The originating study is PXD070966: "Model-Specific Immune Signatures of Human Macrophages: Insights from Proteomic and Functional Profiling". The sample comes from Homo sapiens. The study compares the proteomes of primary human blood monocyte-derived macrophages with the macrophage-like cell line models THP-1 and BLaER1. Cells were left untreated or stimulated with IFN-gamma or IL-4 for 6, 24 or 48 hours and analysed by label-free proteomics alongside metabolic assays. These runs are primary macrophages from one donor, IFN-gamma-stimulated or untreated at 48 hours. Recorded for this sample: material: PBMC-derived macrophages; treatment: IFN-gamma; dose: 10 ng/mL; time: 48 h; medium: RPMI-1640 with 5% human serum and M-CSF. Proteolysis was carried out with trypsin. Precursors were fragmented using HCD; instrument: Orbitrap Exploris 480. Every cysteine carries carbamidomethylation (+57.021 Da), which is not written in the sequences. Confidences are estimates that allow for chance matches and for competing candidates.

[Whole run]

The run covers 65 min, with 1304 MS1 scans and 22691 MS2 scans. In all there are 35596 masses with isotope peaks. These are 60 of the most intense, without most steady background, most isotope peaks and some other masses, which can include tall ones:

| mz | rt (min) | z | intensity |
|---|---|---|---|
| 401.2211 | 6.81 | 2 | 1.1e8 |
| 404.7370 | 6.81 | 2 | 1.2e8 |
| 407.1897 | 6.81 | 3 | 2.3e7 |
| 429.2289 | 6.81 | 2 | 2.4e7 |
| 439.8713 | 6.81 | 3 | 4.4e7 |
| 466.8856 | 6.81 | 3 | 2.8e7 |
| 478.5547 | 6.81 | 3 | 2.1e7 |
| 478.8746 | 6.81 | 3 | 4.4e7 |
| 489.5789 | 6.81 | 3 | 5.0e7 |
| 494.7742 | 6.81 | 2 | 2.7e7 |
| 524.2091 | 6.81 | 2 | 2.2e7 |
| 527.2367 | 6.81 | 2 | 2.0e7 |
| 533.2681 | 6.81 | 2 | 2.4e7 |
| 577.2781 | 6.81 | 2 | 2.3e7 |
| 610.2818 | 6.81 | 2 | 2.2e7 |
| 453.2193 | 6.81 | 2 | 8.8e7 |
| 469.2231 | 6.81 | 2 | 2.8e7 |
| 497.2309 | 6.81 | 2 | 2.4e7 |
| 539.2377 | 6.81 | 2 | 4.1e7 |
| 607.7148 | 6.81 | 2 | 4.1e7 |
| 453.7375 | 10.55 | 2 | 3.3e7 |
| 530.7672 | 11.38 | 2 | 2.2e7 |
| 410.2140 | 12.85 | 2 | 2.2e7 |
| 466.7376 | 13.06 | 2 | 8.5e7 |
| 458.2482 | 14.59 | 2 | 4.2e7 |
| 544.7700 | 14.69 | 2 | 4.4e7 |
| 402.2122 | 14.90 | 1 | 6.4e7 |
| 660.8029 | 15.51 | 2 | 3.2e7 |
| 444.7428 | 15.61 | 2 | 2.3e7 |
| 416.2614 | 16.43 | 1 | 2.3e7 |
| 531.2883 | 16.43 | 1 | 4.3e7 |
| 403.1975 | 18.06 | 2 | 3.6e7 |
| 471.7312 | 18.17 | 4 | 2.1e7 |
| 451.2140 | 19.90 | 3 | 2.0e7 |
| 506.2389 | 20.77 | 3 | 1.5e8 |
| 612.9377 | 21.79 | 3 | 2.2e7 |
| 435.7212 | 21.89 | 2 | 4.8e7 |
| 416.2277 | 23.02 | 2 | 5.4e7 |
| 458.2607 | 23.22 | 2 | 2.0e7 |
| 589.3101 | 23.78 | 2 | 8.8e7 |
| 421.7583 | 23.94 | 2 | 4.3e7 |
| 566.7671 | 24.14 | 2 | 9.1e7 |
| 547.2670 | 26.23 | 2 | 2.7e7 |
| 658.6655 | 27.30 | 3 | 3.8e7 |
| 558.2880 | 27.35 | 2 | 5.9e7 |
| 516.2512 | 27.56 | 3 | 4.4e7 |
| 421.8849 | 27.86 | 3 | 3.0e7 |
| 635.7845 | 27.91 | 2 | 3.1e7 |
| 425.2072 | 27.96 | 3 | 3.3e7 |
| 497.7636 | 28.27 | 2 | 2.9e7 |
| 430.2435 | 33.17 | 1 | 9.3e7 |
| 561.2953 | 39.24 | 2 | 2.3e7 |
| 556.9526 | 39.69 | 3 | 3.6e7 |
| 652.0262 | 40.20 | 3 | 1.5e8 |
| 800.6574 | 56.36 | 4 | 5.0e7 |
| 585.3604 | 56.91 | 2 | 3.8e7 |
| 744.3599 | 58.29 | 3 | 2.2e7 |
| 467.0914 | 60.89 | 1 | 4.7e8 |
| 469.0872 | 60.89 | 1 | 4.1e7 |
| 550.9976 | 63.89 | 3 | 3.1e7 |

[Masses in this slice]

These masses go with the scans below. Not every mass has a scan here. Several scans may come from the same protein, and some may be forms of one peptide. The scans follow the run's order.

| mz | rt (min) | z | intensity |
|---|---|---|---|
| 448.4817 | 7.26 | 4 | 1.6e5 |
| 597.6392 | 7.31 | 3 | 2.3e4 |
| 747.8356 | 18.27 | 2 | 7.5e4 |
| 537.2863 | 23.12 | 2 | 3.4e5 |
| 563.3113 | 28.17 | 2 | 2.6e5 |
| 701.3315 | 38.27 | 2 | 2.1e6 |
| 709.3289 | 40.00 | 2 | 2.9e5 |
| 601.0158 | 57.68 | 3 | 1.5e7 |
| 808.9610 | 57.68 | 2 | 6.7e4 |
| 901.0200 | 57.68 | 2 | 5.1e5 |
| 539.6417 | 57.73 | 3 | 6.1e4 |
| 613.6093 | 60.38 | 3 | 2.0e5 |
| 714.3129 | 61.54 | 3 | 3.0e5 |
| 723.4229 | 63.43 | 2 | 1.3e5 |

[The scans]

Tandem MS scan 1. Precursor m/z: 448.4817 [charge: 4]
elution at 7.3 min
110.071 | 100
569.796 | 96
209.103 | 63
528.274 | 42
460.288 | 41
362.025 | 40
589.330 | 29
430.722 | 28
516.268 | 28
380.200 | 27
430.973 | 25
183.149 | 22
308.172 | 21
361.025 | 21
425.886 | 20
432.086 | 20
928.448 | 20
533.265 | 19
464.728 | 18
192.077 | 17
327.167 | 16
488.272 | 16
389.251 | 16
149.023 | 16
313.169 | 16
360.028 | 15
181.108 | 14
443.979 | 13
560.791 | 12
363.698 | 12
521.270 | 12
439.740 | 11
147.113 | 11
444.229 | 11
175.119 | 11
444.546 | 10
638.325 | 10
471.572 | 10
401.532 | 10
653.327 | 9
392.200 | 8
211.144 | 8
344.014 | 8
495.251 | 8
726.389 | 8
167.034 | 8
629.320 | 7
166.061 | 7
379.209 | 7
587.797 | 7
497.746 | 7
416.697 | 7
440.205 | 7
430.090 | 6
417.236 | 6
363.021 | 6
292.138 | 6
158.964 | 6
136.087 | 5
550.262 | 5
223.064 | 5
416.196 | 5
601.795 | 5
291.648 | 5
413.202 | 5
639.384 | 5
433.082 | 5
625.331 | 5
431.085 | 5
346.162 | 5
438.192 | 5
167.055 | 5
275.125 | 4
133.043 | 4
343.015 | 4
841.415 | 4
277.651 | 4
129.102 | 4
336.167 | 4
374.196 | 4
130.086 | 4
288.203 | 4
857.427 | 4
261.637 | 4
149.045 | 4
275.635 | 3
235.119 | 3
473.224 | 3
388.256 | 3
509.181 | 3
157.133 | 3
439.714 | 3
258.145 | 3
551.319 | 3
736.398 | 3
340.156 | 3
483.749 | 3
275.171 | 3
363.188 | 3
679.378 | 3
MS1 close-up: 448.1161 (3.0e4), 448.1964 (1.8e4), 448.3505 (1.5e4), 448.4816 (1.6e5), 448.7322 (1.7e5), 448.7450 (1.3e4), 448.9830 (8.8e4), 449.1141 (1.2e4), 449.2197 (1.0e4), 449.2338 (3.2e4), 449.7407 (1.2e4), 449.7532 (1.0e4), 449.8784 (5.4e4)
Potential peptides:
  AHVAHHPISDHEATLR | near certain, 99%
Fragment assignments: [(110.071, "immonium H"), (175.119, "y1"), (181.108, "a2"), (183.149, "int. PI-CO"), (209.103, "b2"), (211.144, "int. PI"), (235.119, "int. HP"), (275.125, "int. HH"), (288.203, "y2"), (308.172, "b3"), (327.167, "b6^2+"), (346.162, "int. AHH"), (363.698, "y6^2+"), (379.209, "b4"), (380.200, "y10^3+"), (389.251, "y3"), (401.532, "b11^3+"), (413.202, "int. PISD"), (425.886, "y11^3+"), (430.722, "y15^4+"), (430.973, "y15^4+ isotope"), (443.979, "prec-H2O^4+"), (444.229, "prec-NH3^4+"), (444.546, "b12^3+"), (460.288, "y4"), (464.728, "y8^2+"), (471.572, "y12^3+"), (488.272, "a5"), (495.251, "y13^3+"), (516.268, "b5"), (521.270, "y9^2+"), (528.274, "y14^3+"), (533.265, "b10^2+"), (550.262, "int. PISDH"), (560.791, "y10-H2O^2+"), (569.796, "y10^2+"), (589.330, "y5"), (601.795, "b11^2+"), (625.331, "a6"), (629.320, "y11-H2O^2+"), (638.325, "y11^2+"), (653.327, "b6"), (726.389, "y6"), (841.415, "y7"), (928.448, "y8")]

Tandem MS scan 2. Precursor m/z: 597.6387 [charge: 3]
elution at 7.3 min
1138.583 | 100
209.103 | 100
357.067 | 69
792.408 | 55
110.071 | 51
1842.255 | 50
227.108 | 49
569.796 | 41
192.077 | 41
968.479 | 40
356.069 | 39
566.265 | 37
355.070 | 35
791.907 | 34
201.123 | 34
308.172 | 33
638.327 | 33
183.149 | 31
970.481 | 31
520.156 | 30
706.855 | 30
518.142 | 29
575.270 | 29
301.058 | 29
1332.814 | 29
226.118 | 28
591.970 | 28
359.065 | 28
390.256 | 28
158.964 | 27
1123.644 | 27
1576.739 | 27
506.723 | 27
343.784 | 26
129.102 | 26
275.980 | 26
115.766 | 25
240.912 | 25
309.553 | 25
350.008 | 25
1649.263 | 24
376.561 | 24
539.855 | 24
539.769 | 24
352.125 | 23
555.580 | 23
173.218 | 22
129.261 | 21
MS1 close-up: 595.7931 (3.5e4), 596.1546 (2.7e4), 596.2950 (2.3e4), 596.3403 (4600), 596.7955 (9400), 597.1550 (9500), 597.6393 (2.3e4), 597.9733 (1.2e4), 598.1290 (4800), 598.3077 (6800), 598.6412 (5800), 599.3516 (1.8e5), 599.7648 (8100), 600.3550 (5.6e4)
The same neutral mass as scan 1, in a different charge state and at about the same time. Shared peaks include that scan's b2, b3, y10^2+ and y11^2+.
Potential peptides:
  AHVAHHPISDHEATLR | very likely, 90%
Fragment assignments: [(110.071, "immonium H"), (209.103, "b2"), (308.172, "b3"), (569.796, "y10^2+"), (591.970, "prec-NH3^3+"), (638.327, "y11^2+"), (706.855, "y12^2+"), (791.907, "y14^2+"), (792.408, "y14^2+ isotope"), (1138.583, "y10")]

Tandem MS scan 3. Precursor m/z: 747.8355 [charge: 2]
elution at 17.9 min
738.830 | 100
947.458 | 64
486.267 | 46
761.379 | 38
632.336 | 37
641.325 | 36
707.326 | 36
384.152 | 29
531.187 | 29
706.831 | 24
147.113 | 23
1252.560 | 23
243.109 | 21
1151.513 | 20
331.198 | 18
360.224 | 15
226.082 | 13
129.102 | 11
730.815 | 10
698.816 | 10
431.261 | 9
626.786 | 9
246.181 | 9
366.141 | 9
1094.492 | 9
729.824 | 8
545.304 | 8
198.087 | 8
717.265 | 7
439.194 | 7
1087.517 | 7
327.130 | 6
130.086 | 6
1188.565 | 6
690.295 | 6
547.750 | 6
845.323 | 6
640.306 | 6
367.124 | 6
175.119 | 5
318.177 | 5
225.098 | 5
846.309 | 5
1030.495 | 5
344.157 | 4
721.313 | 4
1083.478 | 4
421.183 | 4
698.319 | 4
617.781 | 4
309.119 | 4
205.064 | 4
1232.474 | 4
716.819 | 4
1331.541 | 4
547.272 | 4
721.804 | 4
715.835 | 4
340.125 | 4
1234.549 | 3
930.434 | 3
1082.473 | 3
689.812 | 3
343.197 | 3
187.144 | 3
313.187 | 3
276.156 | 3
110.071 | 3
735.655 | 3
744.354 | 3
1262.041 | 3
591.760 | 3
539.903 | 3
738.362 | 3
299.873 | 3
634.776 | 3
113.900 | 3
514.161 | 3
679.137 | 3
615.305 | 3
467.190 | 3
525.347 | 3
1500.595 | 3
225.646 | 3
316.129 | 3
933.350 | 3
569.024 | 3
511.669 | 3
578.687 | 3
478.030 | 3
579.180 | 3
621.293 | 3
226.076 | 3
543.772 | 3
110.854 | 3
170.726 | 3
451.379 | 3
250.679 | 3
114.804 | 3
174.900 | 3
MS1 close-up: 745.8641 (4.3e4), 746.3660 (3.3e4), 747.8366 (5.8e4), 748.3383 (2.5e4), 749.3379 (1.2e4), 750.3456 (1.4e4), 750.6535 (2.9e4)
Potential peptides:
  QNTGM(+15.99)WESNANVK | near certain, 99%
Fragment assignments: [(129.102, "y1-H2O"), (130.086, "y1-NH3"), (147.113, "y1"), (205.064, "int. GM(+15.99)"), (225.098, "b2-H2O"), (226.082, "b2-NH3"), (243.109, "b2"), (246.181, "y2"), (316.129, "int. WE"), (327.130, "b3-NH3"), (343.197, "y3-NH3"), (344.157, "b3"), (360.224, "y3"), (384.152, "b4-NH3"), (431.261, "y4"), (531.187, "b5-NH3"), (545.304, "y5"), (547.750, "y9^2+"), (615.305, "y6-NH3"), (617.781, "y11-H2O^2+"), (626.786, "y11^2+"), (632.336, "y6"), (715.835, "prec-CH4SO^2+"), (717.265, "b6-NH3"), (738.830, "prec-H2O^2+"), (744.354, "y7-NH3"), (761.379, "y7"), (845.323, "b7-H2O"), (846.309, "b7-NH3"), (930.434, "y8-NH3"), (947.458, "y8"), (1030.495, "y9-CH4SO"), (1087.517, "y10-CH4SO"), (1094.492, "y9"), (1151.513, "y10"), (1188.565, "y11-CH4SO"), (1232.474, "b11-NH3"), (1234.549, "y11-H2O"), (1252.560, "y11"), (1331.541, "b12-NH3")]

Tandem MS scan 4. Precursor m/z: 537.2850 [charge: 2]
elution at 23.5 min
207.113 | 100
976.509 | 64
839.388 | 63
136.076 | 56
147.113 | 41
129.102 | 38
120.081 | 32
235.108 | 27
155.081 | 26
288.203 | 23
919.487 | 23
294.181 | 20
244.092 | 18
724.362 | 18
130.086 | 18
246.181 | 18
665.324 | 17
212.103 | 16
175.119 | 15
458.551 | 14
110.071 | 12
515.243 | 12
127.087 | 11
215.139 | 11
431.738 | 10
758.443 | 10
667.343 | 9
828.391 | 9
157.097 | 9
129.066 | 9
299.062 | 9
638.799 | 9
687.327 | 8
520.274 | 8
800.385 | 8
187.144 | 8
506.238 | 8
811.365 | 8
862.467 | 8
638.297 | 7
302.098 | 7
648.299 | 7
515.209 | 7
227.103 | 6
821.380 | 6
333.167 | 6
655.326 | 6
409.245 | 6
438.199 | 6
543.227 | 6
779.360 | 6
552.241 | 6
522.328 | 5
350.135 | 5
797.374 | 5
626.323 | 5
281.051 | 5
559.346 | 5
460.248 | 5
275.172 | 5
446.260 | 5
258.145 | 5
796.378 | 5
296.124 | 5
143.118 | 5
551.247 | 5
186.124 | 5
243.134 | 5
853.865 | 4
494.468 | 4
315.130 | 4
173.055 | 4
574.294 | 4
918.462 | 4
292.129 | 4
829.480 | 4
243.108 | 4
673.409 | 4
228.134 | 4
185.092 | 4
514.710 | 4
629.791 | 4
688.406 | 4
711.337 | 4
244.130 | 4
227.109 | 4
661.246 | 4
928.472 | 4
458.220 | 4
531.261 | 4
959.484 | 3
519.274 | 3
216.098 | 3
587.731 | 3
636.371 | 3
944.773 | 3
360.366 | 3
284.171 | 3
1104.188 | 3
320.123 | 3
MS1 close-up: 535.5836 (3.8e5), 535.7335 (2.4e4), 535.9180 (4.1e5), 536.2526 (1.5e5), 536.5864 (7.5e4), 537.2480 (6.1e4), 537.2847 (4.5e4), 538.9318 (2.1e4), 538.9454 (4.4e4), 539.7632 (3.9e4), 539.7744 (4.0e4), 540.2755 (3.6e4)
Potential peptides:
  PGGPENLYVK | near certain, 99%
Fragment assignments: [(127.087, "a2"), (129.102, "y1-H2O"), (130.086, "y1-NH3"), (136.076, "immonium Y"), (147.113, "y1"), (155.081, "b2"), (212.103, "b3"), (246.181, "y2"), (409.245, "y3"), (431.738, "y7^2+"), (438.199, "b5"), (460.248, "y8^2+"), (522.328, "y4"), (552.241, "b6"), (636.371, "y5"), (648.299, "b7-NH3"), (665.324, "b7"), (811.365, "b8-NH3"), (828.391, "b8"), (862.467, "y7"), (919.487, "y8"), (959.484, "y9-NH3"), (976.509, "y9")]

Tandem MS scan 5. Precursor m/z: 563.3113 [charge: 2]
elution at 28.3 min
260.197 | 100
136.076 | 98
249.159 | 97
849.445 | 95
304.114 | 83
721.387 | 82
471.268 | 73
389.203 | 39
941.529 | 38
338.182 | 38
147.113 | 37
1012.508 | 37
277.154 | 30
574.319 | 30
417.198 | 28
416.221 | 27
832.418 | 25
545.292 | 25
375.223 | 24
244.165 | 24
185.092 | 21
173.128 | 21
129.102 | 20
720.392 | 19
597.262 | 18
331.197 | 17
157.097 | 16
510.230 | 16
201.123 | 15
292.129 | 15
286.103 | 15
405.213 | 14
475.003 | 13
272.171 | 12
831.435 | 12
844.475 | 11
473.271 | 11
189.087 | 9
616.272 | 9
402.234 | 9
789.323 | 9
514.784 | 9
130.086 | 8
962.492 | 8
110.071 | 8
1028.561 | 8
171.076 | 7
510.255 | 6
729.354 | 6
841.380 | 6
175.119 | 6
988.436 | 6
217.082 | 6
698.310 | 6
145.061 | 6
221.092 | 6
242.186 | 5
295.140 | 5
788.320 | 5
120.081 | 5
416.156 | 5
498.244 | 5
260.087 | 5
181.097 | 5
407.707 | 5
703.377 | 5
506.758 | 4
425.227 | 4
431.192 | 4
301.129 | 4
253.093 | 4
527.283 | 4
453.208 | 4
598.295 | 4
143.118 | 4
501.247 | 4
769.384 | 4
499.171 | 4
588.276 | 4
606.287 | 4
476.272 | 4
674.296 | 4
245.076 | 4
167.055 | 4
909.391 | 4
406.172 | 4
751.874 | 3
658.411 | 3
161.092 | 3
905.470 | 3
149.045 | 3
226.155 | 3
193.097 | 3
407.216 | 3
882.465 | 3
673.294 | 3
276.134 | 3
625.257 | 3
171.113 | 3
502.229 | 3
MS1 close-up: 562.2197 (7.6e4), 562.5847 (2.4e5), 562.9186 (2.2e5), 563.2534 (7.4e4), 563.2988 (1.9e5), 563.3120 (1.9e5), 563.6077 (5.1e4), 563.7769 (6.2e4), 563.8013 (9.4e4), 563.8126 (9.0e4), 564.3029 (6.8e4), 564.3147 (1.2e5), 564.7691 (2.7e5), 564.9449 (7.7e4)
Potential peptides:
  PSPGEGEVLLK | near certain, 99%
Fragment assignments: [(129.102, "y1-H2O"), (130.086, "y1-NH3"), (147.113, "y1"), (157.097, "a2"), (185.092, "b2"), (242.186, "y2-H2O"), (260.197, "y2"), (471.268, "y9^2+"), (514.784, "y10^2+"), (658.411, "y6"), (844.475, "y8"), (941.529, "y9"), (1028.561, "y10")]

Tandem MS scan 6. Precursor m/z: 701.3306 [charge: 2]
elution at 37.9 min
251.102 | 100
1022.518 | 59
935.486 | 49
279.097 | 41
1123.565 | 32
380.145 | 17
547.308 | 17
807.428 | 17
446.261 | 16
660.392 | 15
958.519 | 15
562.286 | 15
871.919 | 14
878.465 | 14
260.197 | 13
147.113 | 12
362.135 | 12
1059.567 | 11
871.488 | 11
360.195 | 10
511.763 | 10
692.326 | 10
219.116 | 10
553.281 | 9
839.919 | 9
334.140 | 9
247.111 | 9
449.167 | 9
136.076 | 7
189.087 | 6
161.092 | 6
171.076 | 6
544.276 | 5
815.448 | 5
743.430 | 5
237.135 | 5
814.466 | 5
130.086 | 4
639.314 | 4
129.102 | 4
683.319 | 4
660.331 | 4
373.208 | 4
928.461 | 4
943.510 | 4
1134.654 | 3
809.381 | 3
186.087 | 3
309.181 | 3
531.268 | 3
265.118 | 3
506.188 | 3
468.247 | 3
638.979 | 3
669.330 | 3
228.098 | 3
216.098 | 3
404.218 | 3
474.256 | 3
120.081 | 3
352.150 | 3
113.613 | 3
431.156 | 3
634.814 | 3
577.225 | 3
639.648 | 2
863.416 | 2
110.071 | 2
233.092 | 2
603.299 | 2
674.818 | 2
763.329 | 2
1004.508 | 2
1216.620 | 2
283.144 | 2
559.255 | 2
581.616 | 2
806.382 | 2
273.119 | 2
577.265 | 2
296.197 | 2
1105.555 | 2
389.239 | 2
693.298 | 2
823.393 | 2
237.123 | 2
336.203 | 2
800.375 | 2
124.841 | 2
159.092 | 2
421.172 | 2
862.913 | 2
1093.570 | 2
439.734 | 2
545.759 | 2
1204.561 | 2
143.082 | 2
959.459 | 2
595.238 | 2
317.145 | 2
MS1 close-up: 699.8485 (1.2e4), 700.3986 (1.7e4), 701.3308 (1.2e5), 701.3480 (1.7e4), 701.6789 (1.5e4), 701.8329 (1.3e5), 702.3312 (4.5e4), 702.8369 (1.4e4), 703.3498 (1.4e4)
Potential peptides:
  DYTSGAM(+15.99)LTGELK | near certain, 99%
Fragment assignments: [(129.102, "y1-H2O"), (130.086, "y1-NH3"), (136.076, "immonium Y"), (147.113, "y1"), (161.092, "int. TS-CO"), (171.076, "int. TS-H2O"), (189.087, "int. TS"), (216.098, "int. SGA"), (237.123, "int. YT-CO"), (251.102, "a2"), (260.197, "y2"), (265.118, "int. YT"), (279.097, "b2"), (317.145, "int. TSGA"), (352.150, "a3"), (362.135, "b3-H2O"), (380.145, "b3"), (389.239, "y3"), (404.218, "y7^2+"), (439.734, "y8^2+"), (446.261, "y4"), (449.167, "b4-H2O"), (468.247, "y9^2+"), (506.188, "b5-H2O"), (511.763, "y10^2+"), (547.308, "y5"), (553.281, "y11-H2O^2+"), (562.286, "y11^2+"), (577.225, "b6-H2O"), (595.238, "b6"), (634.814, "y12-H2O^2+"), (660.392, "y6"), (669.330, "prec-CH4SO^2+"), (692.326, "prec-H2O^2+"), (743.430, "y7-CH4SO"), (807.428, "y7"), (814.466, "y8-CH4SO"), (871.488, "y9-CH4SO"), (878.465, "y8"), (935.486, "y9"), (958.519, "y10-CH4SO"), (1004.508, "y10-H2O"), (1022.518, "y10"), (1059.567, "y11-CH4SO"), (1105.555, "y11-H2O"), (1123.565, "y11")]

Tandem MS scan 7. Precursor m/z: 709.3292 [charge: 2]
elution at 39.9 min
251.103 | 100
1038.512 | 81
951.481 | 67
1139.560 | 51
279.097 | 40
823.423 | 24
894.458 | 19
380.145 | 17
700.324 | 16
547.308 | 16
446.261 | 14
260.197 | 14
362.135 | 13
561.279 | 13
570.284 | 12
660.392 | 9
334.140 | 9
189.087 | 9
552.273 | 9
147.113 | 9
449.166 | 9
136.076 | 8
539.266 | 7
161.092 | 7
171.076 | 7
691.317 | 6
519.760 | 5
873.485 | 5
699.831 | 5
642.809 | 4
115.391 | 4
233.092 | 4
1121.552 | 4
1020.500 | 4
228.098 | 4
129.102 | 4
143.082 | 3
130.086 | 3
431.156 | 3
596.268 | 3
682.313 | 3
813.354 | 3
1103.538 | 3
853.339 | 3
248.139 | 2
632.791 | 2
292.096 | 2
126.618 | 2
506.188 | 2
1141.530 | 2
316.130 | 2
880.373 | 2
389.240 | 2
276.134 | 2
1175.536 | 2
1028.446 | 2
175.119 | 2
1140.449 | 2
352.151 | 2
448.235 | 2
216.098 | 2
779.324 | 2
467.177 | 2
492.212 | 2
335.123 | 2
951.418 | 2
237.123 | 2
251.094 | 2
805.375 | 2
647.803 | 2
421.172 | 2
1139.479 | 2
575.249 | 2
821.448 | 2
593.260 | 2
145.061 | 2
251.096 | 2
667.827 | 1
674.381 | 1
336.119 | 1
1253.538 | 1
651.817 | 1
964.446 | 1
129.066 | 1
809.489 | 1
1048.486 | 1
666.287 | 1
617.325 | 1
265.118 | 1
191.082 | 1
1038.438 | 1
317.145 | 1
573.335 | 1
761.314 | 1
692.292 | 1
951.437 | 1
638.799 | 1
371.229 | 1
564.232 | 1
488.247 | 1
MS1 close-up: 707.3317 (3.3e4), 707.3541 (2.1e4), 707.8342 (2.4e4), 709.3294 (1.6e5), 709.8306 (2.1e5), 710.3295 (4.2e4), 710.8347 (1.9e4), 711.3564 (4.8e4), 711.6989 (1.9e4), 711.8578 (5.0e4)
Relative to scan 6, this peptide measures about 16.00 Da heavier. Shared peaks include scan 6's b2, b3, y1, y2, y3, y4, y5 and y6. Moved by the same mass, divided by the ion's charge: that scan's y7 to 823.423, y8 to 894.458, y9 to 951.481, y10 to 1038.512, y10^2+ to 519.760.
Potential peptides:
  DYTSGAM(+31.99)LTGELK | very likely, 90%
Fragment assignments: [(129.066, "int. GA"), (129.102, "y1-H2O"), (130.086, "y1-NH3"), (136.076, "immonium Y"), (145.061, "int. SG"), (147.113, "y1"), (161.092, "int. TS-CO"), (171.076, "int. TS-H2O"), (189.087, "int. TS"), (216.098, "int. SGA"), (237.123, "int. YT-CO"), (251.103, "a2"), (260.197, "y2"), (265.118, "int. YT"), (279.097, "b2"), (292.096, "int. GAM(+31.99)"), (317.145, "int. TSGA"), (352.151, "a3"), (362.135, "b3-H2O"), (371.229, "y3-H2O"), (380.145, "b3"), (389.240, "y3"), (446.261, "y4"), (449.166, "b4-H2O"), (467.177, "b4"), (506.188, "b5-H2O"), (519.760, "y10^2+"), (547.308, "y5"), (561.279, "y11-H2O^2+"), (570.284, "y11^2+"), (642.809, "y12-H2O^2+"), (651.817, "y12^2+"), (660.392, "y6"), (700.324, "prec-H2O^2+"), (823.423, "y7"), (853.339, "b8-H2O"), (894.458, "y8"), (951.481, "y9"), (1020.500, "y10-H2O"), (1038.512, "y10"), (1121.552, "y11-H2O"), (1139.560, "y11"), (1140.449, "b11-H2O"), (1253.538, "b12-H2O")]

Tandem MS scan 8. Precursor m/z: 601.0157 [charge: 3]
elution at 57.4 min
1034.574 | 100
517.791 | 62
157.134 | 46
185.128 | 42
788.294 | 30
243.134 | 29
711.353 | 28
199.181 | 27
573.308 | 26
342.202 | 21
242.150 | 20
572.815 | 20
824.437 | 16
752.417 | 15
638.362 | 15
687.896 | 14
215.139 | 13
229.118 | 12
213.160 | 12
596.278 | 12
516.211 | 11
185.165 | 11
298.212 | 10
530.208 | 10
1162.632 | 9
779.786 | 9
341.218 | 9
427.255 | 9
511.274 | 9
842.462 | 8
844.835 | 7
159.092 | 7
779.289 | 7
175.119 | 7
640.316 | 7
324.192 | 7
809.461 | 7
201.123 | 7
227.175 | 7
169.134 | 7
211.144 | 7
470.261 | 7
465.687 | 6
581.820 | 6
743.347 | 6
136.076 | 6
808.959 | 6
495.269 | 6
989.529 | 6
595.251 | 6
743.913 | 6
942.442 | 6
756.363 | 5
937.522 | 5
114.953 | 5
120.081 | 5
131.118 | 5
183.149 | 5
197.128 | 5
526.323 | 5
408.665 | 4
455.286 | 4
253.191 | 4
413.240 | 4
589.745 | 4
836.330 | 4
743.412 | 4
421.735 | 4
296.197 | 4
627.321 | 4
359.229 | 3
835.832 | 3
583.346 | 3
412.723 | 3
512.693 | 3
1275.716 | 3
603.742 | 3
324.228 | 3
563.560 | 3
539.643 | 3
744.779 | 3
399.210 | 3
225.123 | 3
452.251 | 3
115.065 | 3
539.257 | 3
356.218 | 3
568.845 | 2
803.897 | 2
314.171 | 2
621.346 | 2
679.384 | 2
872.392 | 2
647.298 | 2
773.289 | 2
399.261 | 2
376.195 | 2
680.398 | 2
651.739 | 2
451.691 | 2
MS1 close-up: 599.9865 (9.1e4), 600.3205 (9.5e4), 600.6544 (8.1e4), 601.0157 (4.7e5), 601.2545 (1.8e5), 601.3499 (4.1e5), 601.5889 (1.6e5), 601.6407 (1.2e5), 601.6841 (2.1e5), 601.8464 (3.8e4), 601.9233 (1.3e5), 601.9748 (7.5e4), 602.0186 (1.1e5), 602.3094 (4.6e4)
Potential peptides:
  ALIEVLQPLIAEHQAR | near certain, 99%
Fragment assignments: [(157.134, "a2"), (175.119, "y1"), (183.149, "int. PL-CO"), (185.128, "b2"), (185.165, "int. VL-CO"), (199.181, "int. LI-CO"), (201.123, "int. EV-CO"), (211.144, "int. PL"), (213.160, "int. VL"), (215.139, "int. IE-CO"), (225.123, "int. IE-H2O"), (227.175, "int. LI"), (229.118, "int. EV"), (242.150, "int. LQ"), (243.134, "int. IE"), (298.212, "b3"), (314.171, "int. IAE"), (324.192, "int. IEV-H2O"), (324.228, "int. PLI"), (341.218, "int. VLQ"), (342.202, "int. IEV"), (356.218, "int. LIE"), (399.261, "a4"), (412.723, "y7^2+"), (427.255, "b4"), (455.286, "int. LIEV"), (470.261, "int. EVLQ"), (511.274, "y4"), (517.791, "y9^2+"), (526.323, "b5"), (539.643, "y14^3+"), (572.815, "y10-H2O^2+"), (573.308, "y10-NH3^2+"), (581.820, "y10^2+"), (638.362, "y11^2+"), (640.316, "y5"), (679.384, "y12-NH3^2+"), (687.896, "y12^2+"), (711.353, "y6"), (743.412, "y13-H2O^2+"), (743.913, "y13-H2O^2+ isotope"), (752.417, "y13^2+"), (808.959, "y14^2+"), (809.461, "y14^2+ isotope"), (824.437, "y7"), (937.522, "y8"), (1034.574, "y9"), (1162.632, "y10"), (1275.716, "y11")]

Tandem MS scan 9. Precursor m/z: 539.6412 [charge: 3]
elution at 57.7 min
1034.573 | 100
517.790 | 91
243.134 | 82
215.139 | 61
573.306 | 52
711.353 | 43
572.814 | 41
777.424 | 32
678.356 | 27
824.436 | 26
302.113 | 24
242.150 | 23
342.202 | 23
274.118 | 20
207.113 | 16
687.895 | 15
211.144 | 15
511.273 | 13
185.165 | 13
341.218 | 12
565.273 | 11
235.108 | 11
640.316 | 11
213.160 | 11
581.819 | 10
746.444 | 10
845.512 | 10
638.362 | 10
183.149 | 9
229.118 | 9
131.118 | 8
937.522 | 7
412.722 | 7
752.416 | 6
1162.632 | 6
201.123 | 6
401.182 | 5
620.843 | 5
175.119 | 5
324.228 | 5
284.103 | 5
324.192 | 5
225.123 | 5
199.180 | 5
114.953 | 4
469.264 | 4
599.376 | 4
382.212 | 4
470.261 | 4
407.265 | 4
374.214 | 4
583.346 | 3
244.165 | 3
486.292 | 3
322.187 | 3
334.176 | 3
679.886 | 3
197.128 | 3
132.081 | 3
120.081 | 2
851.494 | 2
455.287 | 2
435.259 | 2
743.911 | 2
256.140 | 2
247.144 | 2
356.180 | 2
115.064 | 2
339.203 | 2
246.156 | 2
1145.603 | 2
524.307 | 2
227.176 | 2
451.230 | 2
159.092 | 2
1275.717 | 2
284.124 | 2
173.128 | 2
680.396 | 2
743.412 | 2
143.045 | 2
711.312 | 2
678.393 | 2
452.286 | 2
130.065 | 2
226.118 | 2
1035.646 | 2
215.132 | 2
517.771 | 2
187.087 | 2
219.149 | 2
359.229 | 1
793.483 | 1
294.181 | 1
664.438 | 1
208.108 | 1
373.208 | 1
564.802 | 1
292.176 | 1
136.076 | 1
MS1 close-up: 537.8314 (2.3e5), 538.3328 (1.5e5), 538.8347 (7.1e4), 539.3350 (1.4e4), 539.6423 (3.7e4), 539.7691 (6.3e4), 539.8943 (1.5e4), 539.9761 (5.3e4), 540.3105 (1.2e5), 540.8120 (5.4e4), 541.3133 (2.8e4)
Compared with scan 8, this peptide measures about 184.12 Da lighter. Recurring here: scan 8's y9, y9^2+, y10, y10^2+, y11, y11^2+, y12^2+ and y13^2+. Shifted by that mass: scan 8's b4 to 243.134 (b2 here), b5 to 342.202 (b3 here).
Potential peptides:
  IEVLQPLIAEHQAR | near certain, 99%
Fragment assignments: [(175.119, "y1"), (183.149, "int. PL-CO"), (185.165, "int. VL-CO"), (199.180, "int. LI-CO"), (201.123, "int. EV-CO"), (211.144, "int. PL"), (213.160, "int. VL"), (215.139, "a2"), (225.123, "b2-H2O"), (226.118, "int. QP"), (227.176, "int. LI"), (229.118, "int. EV"), (242.150, "int. LQ"), (243.134, "b2"), (246.156, "y2"), (256.140, "y4^2+"), (324.192, "b3-H2O"), (324.228, "int. PLI"), (339.203, "int. LQP"), (341.218, "int. VLQ"), (342.202, "b3"), (356.180, "y6^2+"), (374.214, "y3"), (412.722, "y7^2+"), (451.230, "int. IAEH"), (452.286, "int. LQPL"), (455.287, "b4"), (469.264, "y8^2+"), (470.261, "int. EVLQ"), (511.273, "y4"), (517.790, "y9^2+"), (524.307, "int. PLIAE"), (572.814, "y10-H2O^2+"), (573.306, "y10-NH3^2+"), (581.819, "y10^2+"), (583.346, "b5"), (638.362, "y11^2+"), (640.316, "y5"), (680.396, "b6"), (687.895, "y12^2+"), (711.353, "y6"), (743.412, "y13-H2O^2+"), (743.911, "y13-H2O^2+ isotope"), (752.416, "y13^2+"), (793.483, "b7"), (824.436, "y7"), (937.522, "y8"), (1034.573, "y9"), (1145.603, "y10-NH3"), (1162.632, "y10"), (1275.717, "y11")]

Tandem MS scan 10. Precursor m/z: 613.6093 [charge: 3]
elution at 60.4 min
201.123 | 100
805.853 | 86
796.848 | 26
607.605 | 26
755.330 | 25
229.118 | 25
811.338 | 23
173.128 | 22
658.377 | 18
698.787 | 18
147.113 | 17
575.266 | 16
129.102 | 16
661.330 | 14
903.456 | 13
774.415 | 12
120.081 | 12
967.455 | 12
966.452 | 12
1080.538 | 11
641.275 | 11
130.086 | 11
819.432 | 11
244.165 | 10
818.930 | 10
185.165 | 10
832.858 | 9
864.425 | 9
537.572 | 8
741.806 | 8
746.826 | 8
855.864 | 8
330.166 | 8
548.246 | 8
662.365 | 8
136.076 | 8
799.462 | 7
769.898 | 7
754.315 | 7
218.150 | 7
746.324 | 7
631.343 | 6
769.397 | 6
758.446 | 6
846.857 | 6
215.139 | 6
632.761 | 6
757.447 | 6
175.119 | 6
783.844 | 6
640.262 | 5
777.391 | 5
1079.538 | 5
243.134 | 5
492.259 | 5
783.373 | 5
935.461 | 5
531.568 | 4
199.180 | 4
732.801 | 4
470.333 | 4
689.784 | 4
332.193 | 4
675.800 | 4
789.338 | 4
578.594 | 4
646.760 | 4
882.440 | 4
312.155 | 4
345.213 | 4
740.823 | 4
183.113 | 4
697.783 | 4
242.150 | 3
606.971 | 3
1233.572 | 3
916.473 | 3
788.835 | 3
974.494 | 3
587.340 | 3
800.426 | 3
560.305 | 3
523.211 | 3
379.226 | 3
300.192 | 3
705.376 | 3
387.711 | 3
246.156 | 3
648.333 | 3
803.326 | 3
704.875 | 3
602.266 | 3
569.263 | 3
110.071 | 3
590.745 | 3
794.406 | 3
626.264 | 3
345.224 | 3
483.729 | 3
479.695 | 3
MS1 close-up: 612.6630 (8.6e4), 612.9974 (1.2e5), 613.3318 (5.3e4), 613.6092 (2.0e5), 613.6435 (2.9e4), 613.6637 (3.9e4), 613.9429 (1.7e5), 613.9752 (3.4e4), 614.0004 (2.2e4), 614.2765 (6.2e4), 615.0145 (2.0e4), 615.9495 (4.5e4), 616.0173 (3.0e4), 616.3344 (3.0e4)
Potential peptides:
  DLTLDQAYSYAVENAK and a calcium ion in place of two protons (+37.947 Da), position not fixed by the fragments | very likely, 90%
Fragment assignments: [(129.102, "y1-H2O"), (130.086, "y1-NH3"), (136.076, "immonium Y"), (147.113, "y1"), (201.123, "a2"), (215.139, "int. LT"), (218.150, "y2"), (229.118, "b2"), (312.155, "b3-H2O"), (330.166, "b3"), (332.193, "y3"), (537.572, "y14^3+"), (560.305, "y5"), (575.266, "y15^3+"), (607.605, "prec-H2O^3+"), (631.343, "y6"), (689.784, "y12-H2O^2+"), (698.787, "y12^2+"), (746.324, "y13-H2O^2+"), (746.826, "y13-H2O^2+ isotope"), (755.330, "y13^2+"), (794.406, "y7"), (796.848, "y14-H2O^2+"), (805.853, "y14^2+")]

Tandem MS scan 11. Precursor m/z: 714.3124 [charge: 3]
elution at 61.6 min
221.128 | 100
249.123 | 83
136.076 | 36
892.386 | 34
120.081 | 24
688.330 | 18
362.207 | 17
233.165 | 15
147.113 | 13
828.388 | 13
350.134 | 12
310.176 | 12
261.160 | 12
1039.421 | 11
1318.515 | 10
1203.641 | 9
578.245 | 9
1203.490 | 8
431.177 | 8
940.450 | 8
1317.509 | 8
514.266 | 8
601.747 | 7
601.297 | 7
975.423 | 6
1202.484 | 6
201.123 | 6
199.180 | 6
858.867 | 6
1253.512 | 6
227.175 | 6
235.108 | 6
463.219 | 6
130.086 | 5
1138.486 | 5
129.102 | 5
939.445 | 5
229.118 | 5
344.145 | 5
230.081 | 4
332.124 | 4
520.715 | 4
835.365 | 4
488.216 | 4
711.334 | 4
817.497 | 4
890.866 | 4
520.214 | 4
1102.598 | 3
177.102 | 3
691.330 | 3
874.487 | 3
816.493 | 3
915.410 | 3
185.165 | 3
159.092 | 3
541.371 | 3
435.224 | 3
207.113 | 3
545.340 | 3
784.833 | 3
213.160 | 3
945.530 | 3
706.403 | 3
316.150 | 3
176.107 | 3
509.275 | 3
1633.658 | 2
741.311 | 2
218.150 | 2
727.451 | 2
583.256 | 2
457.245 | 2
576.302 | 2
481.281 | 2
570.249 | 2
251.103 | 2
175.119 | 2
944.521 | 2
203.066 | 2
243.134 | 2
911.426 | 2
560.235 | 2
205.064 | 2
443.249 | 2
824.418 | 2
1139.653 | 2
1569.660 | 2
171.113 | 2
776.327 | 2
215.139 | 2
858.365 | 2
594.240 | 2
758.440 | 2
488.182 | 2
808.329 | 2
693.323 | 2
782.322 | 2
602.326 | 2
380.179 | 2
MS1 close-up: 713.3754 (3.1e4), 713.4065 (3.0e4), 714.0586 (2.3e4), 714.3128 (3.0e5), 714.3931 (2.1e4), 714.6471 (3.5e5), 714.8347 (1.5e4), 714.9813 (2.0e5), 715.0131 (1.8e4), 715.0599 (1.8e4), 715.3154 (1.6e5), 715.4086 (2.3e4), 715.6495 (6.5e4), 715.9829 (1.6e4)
Potential peptides:
  TFIFSDLDYM(+15.99)GM(+15.99)SSGFYK | near certain, 99%
Fragment assignments: [(120.081, "immonium F"), (129.102, "y1-H2O"), (130.086, "y1-NH3"), (136.076, "immonium Y"), (147.113, "y1"), (201.123, "int. DL-CO"), (203.066, "int. SD"), (205.064, "int. M(+15.99)G"), (207.113, "int. FS-CO"), (221.128, "a2"), (229.118, "int. DL"), (233.165, "int. FI-CO"), (235.108, "int. FS"), (249.123, "b2"), (261.160, "int. FI"), (310.176, "y2"), (316.150, "int. SDL"), (332.124, "int. FSD-H2O"), (344.145, "int. DLD"), (350.134, "int. FSD"), (362.207, "b3"), (431.177, "int. SDLD"), (457.245, "y3"), (463.219, "int. IFSD"), (481.281, "a4"), (488.216, "y9-CH4SO^2+"), (509.275, "b4"), (514.266, "y4"), (520.214, "y9^2+"), (520.715, "y9^2+ isotope"), (601.297, "y5"), (601.747, "y10^2+"), (688.330, "y6"), (693.323, "b6-H2O"), (711.334, "b6"), (824.418, "b7"), (828.388, "y8-CH4SO"), (835.365, "y7"), (892.386, "y8"), (939.445, "b8"), (975.423, "y9-CH4SO"), (1039.421, "y9"), (1138.486, "y10-CH4SO"), (1202.484, "y10"), (1203.490, "y10 isotope"), (1253.512, "y11-CH4SO"), (1317.509, "y11"), (1318.515, "y11 isotope")]

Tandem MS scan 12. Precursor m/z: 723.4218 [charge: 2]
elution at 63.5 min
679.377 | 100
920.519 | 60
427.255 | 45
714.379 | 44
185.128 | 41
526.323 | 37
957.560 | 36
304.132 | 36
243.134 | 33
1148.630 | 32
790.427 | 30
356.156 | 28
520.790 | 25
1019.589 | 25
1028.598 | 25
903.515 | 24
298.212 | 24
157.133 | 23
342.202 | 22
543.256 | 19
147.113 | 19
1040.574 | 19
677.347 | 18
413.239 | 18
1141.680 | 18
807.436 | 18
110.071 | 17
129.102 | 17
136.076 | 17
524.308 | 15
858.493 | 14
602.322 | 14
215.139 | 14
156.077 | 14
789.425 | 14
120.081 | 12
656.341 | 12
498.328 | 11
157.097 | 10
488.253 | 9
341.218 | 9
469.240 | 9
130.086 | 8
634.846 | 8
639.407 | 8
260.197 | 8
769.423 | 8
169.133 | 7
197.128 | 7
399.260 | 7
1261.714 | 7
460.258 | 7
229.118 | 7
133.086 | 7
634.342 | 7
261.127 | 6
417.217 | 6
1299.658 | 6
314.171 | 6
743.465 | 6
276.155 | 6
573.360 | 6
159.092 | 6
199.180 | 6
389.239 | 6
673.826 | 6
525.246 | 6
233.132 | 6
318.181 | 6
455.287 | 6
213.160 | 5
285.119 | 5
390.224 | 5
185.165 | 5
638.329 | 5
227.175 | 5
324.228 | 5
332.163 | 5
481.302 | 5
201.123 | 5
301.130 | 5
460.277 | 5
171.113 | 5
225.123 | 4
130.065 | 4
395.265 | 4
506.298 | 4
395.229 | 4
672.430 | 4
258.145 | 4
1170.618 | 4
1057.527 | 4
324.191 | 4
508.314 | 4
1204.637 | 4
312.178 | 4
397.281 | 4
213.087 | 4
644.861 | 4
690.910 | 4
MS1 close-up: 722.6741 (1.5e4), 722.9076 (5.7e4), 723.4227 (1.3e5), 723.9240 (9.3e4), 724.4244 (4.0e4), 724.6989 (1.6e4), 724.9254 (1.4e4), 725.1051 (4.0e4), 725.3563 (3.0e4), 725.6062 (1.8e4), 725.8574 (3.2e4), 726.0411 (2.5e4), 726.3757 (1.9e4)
Relative to scan 8, this peptide measures about 355.20 Da lighter. Recurring here: scan 8's b2, b3, b4 and b5. Moved by the same mass: scan 8's y4 to 156.077 (y1 here), y5 to 285.119 (y2 here), y6 to 356.156 (y3 here), y7 to 469.240 (y4 here), y9 to 679.377 (y6 here).
Potential peptides:
  ALIEVLQPLIAEH | near certain, 99%
Fragment assignments: [(110.071, "immonium H"), (156.077, "y1"), (157.133, "a2"), (185.128, "b2"), (285.119, "y2"), (298.212, "b3"), (314.171, "int. IAE"), (324.191, "int. IEV-H2O"), (324.228, "int. PLI"), (341.218, "int. VLQ"), (342.202, "int. IEV"), (356.156, "y3"), (395.265, "int. PLIA"), (399.260, "a4"), (427.255, "b4"), (455.287, "int. LIEV"), (469.240, "y4"), (498.328, "a5"), (508.314, "b5-H2O"), (524.308, "int. PLIAE"), (526.323, "b5"), (639.407, "b6"), (679.377, "y6"), (789.425, "y7-H2O"), (807.436, "y7"), (920.519, "y8"), (1019.589, "y9"), (1148.630, "y10"), (1261.714, "y11")]

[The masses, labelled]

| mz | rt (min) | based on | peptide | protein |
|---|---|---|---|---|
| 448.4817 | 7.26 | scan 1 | AHVAHHPISDHEATLR | HLA-F |
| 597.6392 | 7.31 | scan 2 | AHVAHHPISDHEATLR | HLA-F |
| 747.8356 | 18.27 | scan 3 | QNTGM(+15.99)WESNANVK | ITGAM |
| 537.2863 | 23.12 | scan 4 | PGGPENLYVK | TP53I3 |
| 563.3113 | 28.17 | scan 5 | PSPGEGEVLLK | TP53I3 |
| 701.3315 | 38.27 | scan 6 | DYTSGAM(+15.99)LTGELK | WARS1 |
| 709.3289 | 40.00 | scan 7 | DYTSGAM(+31.99)LTGELK | WARS1 |
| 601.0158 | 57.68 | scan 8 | ALIEVLQPLIAEHQAR | WARS1 |
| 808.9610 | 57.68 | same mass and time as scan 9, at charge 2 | IEVLQPLIAEHQAR | WARS1 |
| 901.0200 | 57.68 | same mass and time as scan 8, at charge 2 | ALIEVLQPLIAEHQAR | WARS1 |
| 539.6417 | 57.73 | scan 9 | IEVLQPLIAEHQAR | WARS1 |
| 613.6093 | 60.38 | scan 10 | DLTLDQAYSYAVENAK and a calcium ion in place of two protons (+37.947 Da), position not fixed by the fragments | WARS1 |
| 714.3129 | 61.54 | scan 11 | TFIFSDLDYM(+15.99)GM(+15.99)SSGFYK | WARS1 |
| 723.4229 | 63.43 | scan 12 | ALIEVLQPLIAEH | WARS1 |

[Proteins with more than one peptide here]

- Scans 4 and 5: 2 peptides of Quinone oxidoreductase PIG3 (TP53I3, Q53FA7). These scans cover residues 9-18 and 23-33 of its 332 residues.
- Scans 6, 7, 8, 9, 10, 11 and 12: 6 peptides of Tryptophan--tRNA ligase, cytoplasmic (WARS1, P23381). These scans cover residues 205-220, 232-249, 419-431 and 433-448 of its 471 residues.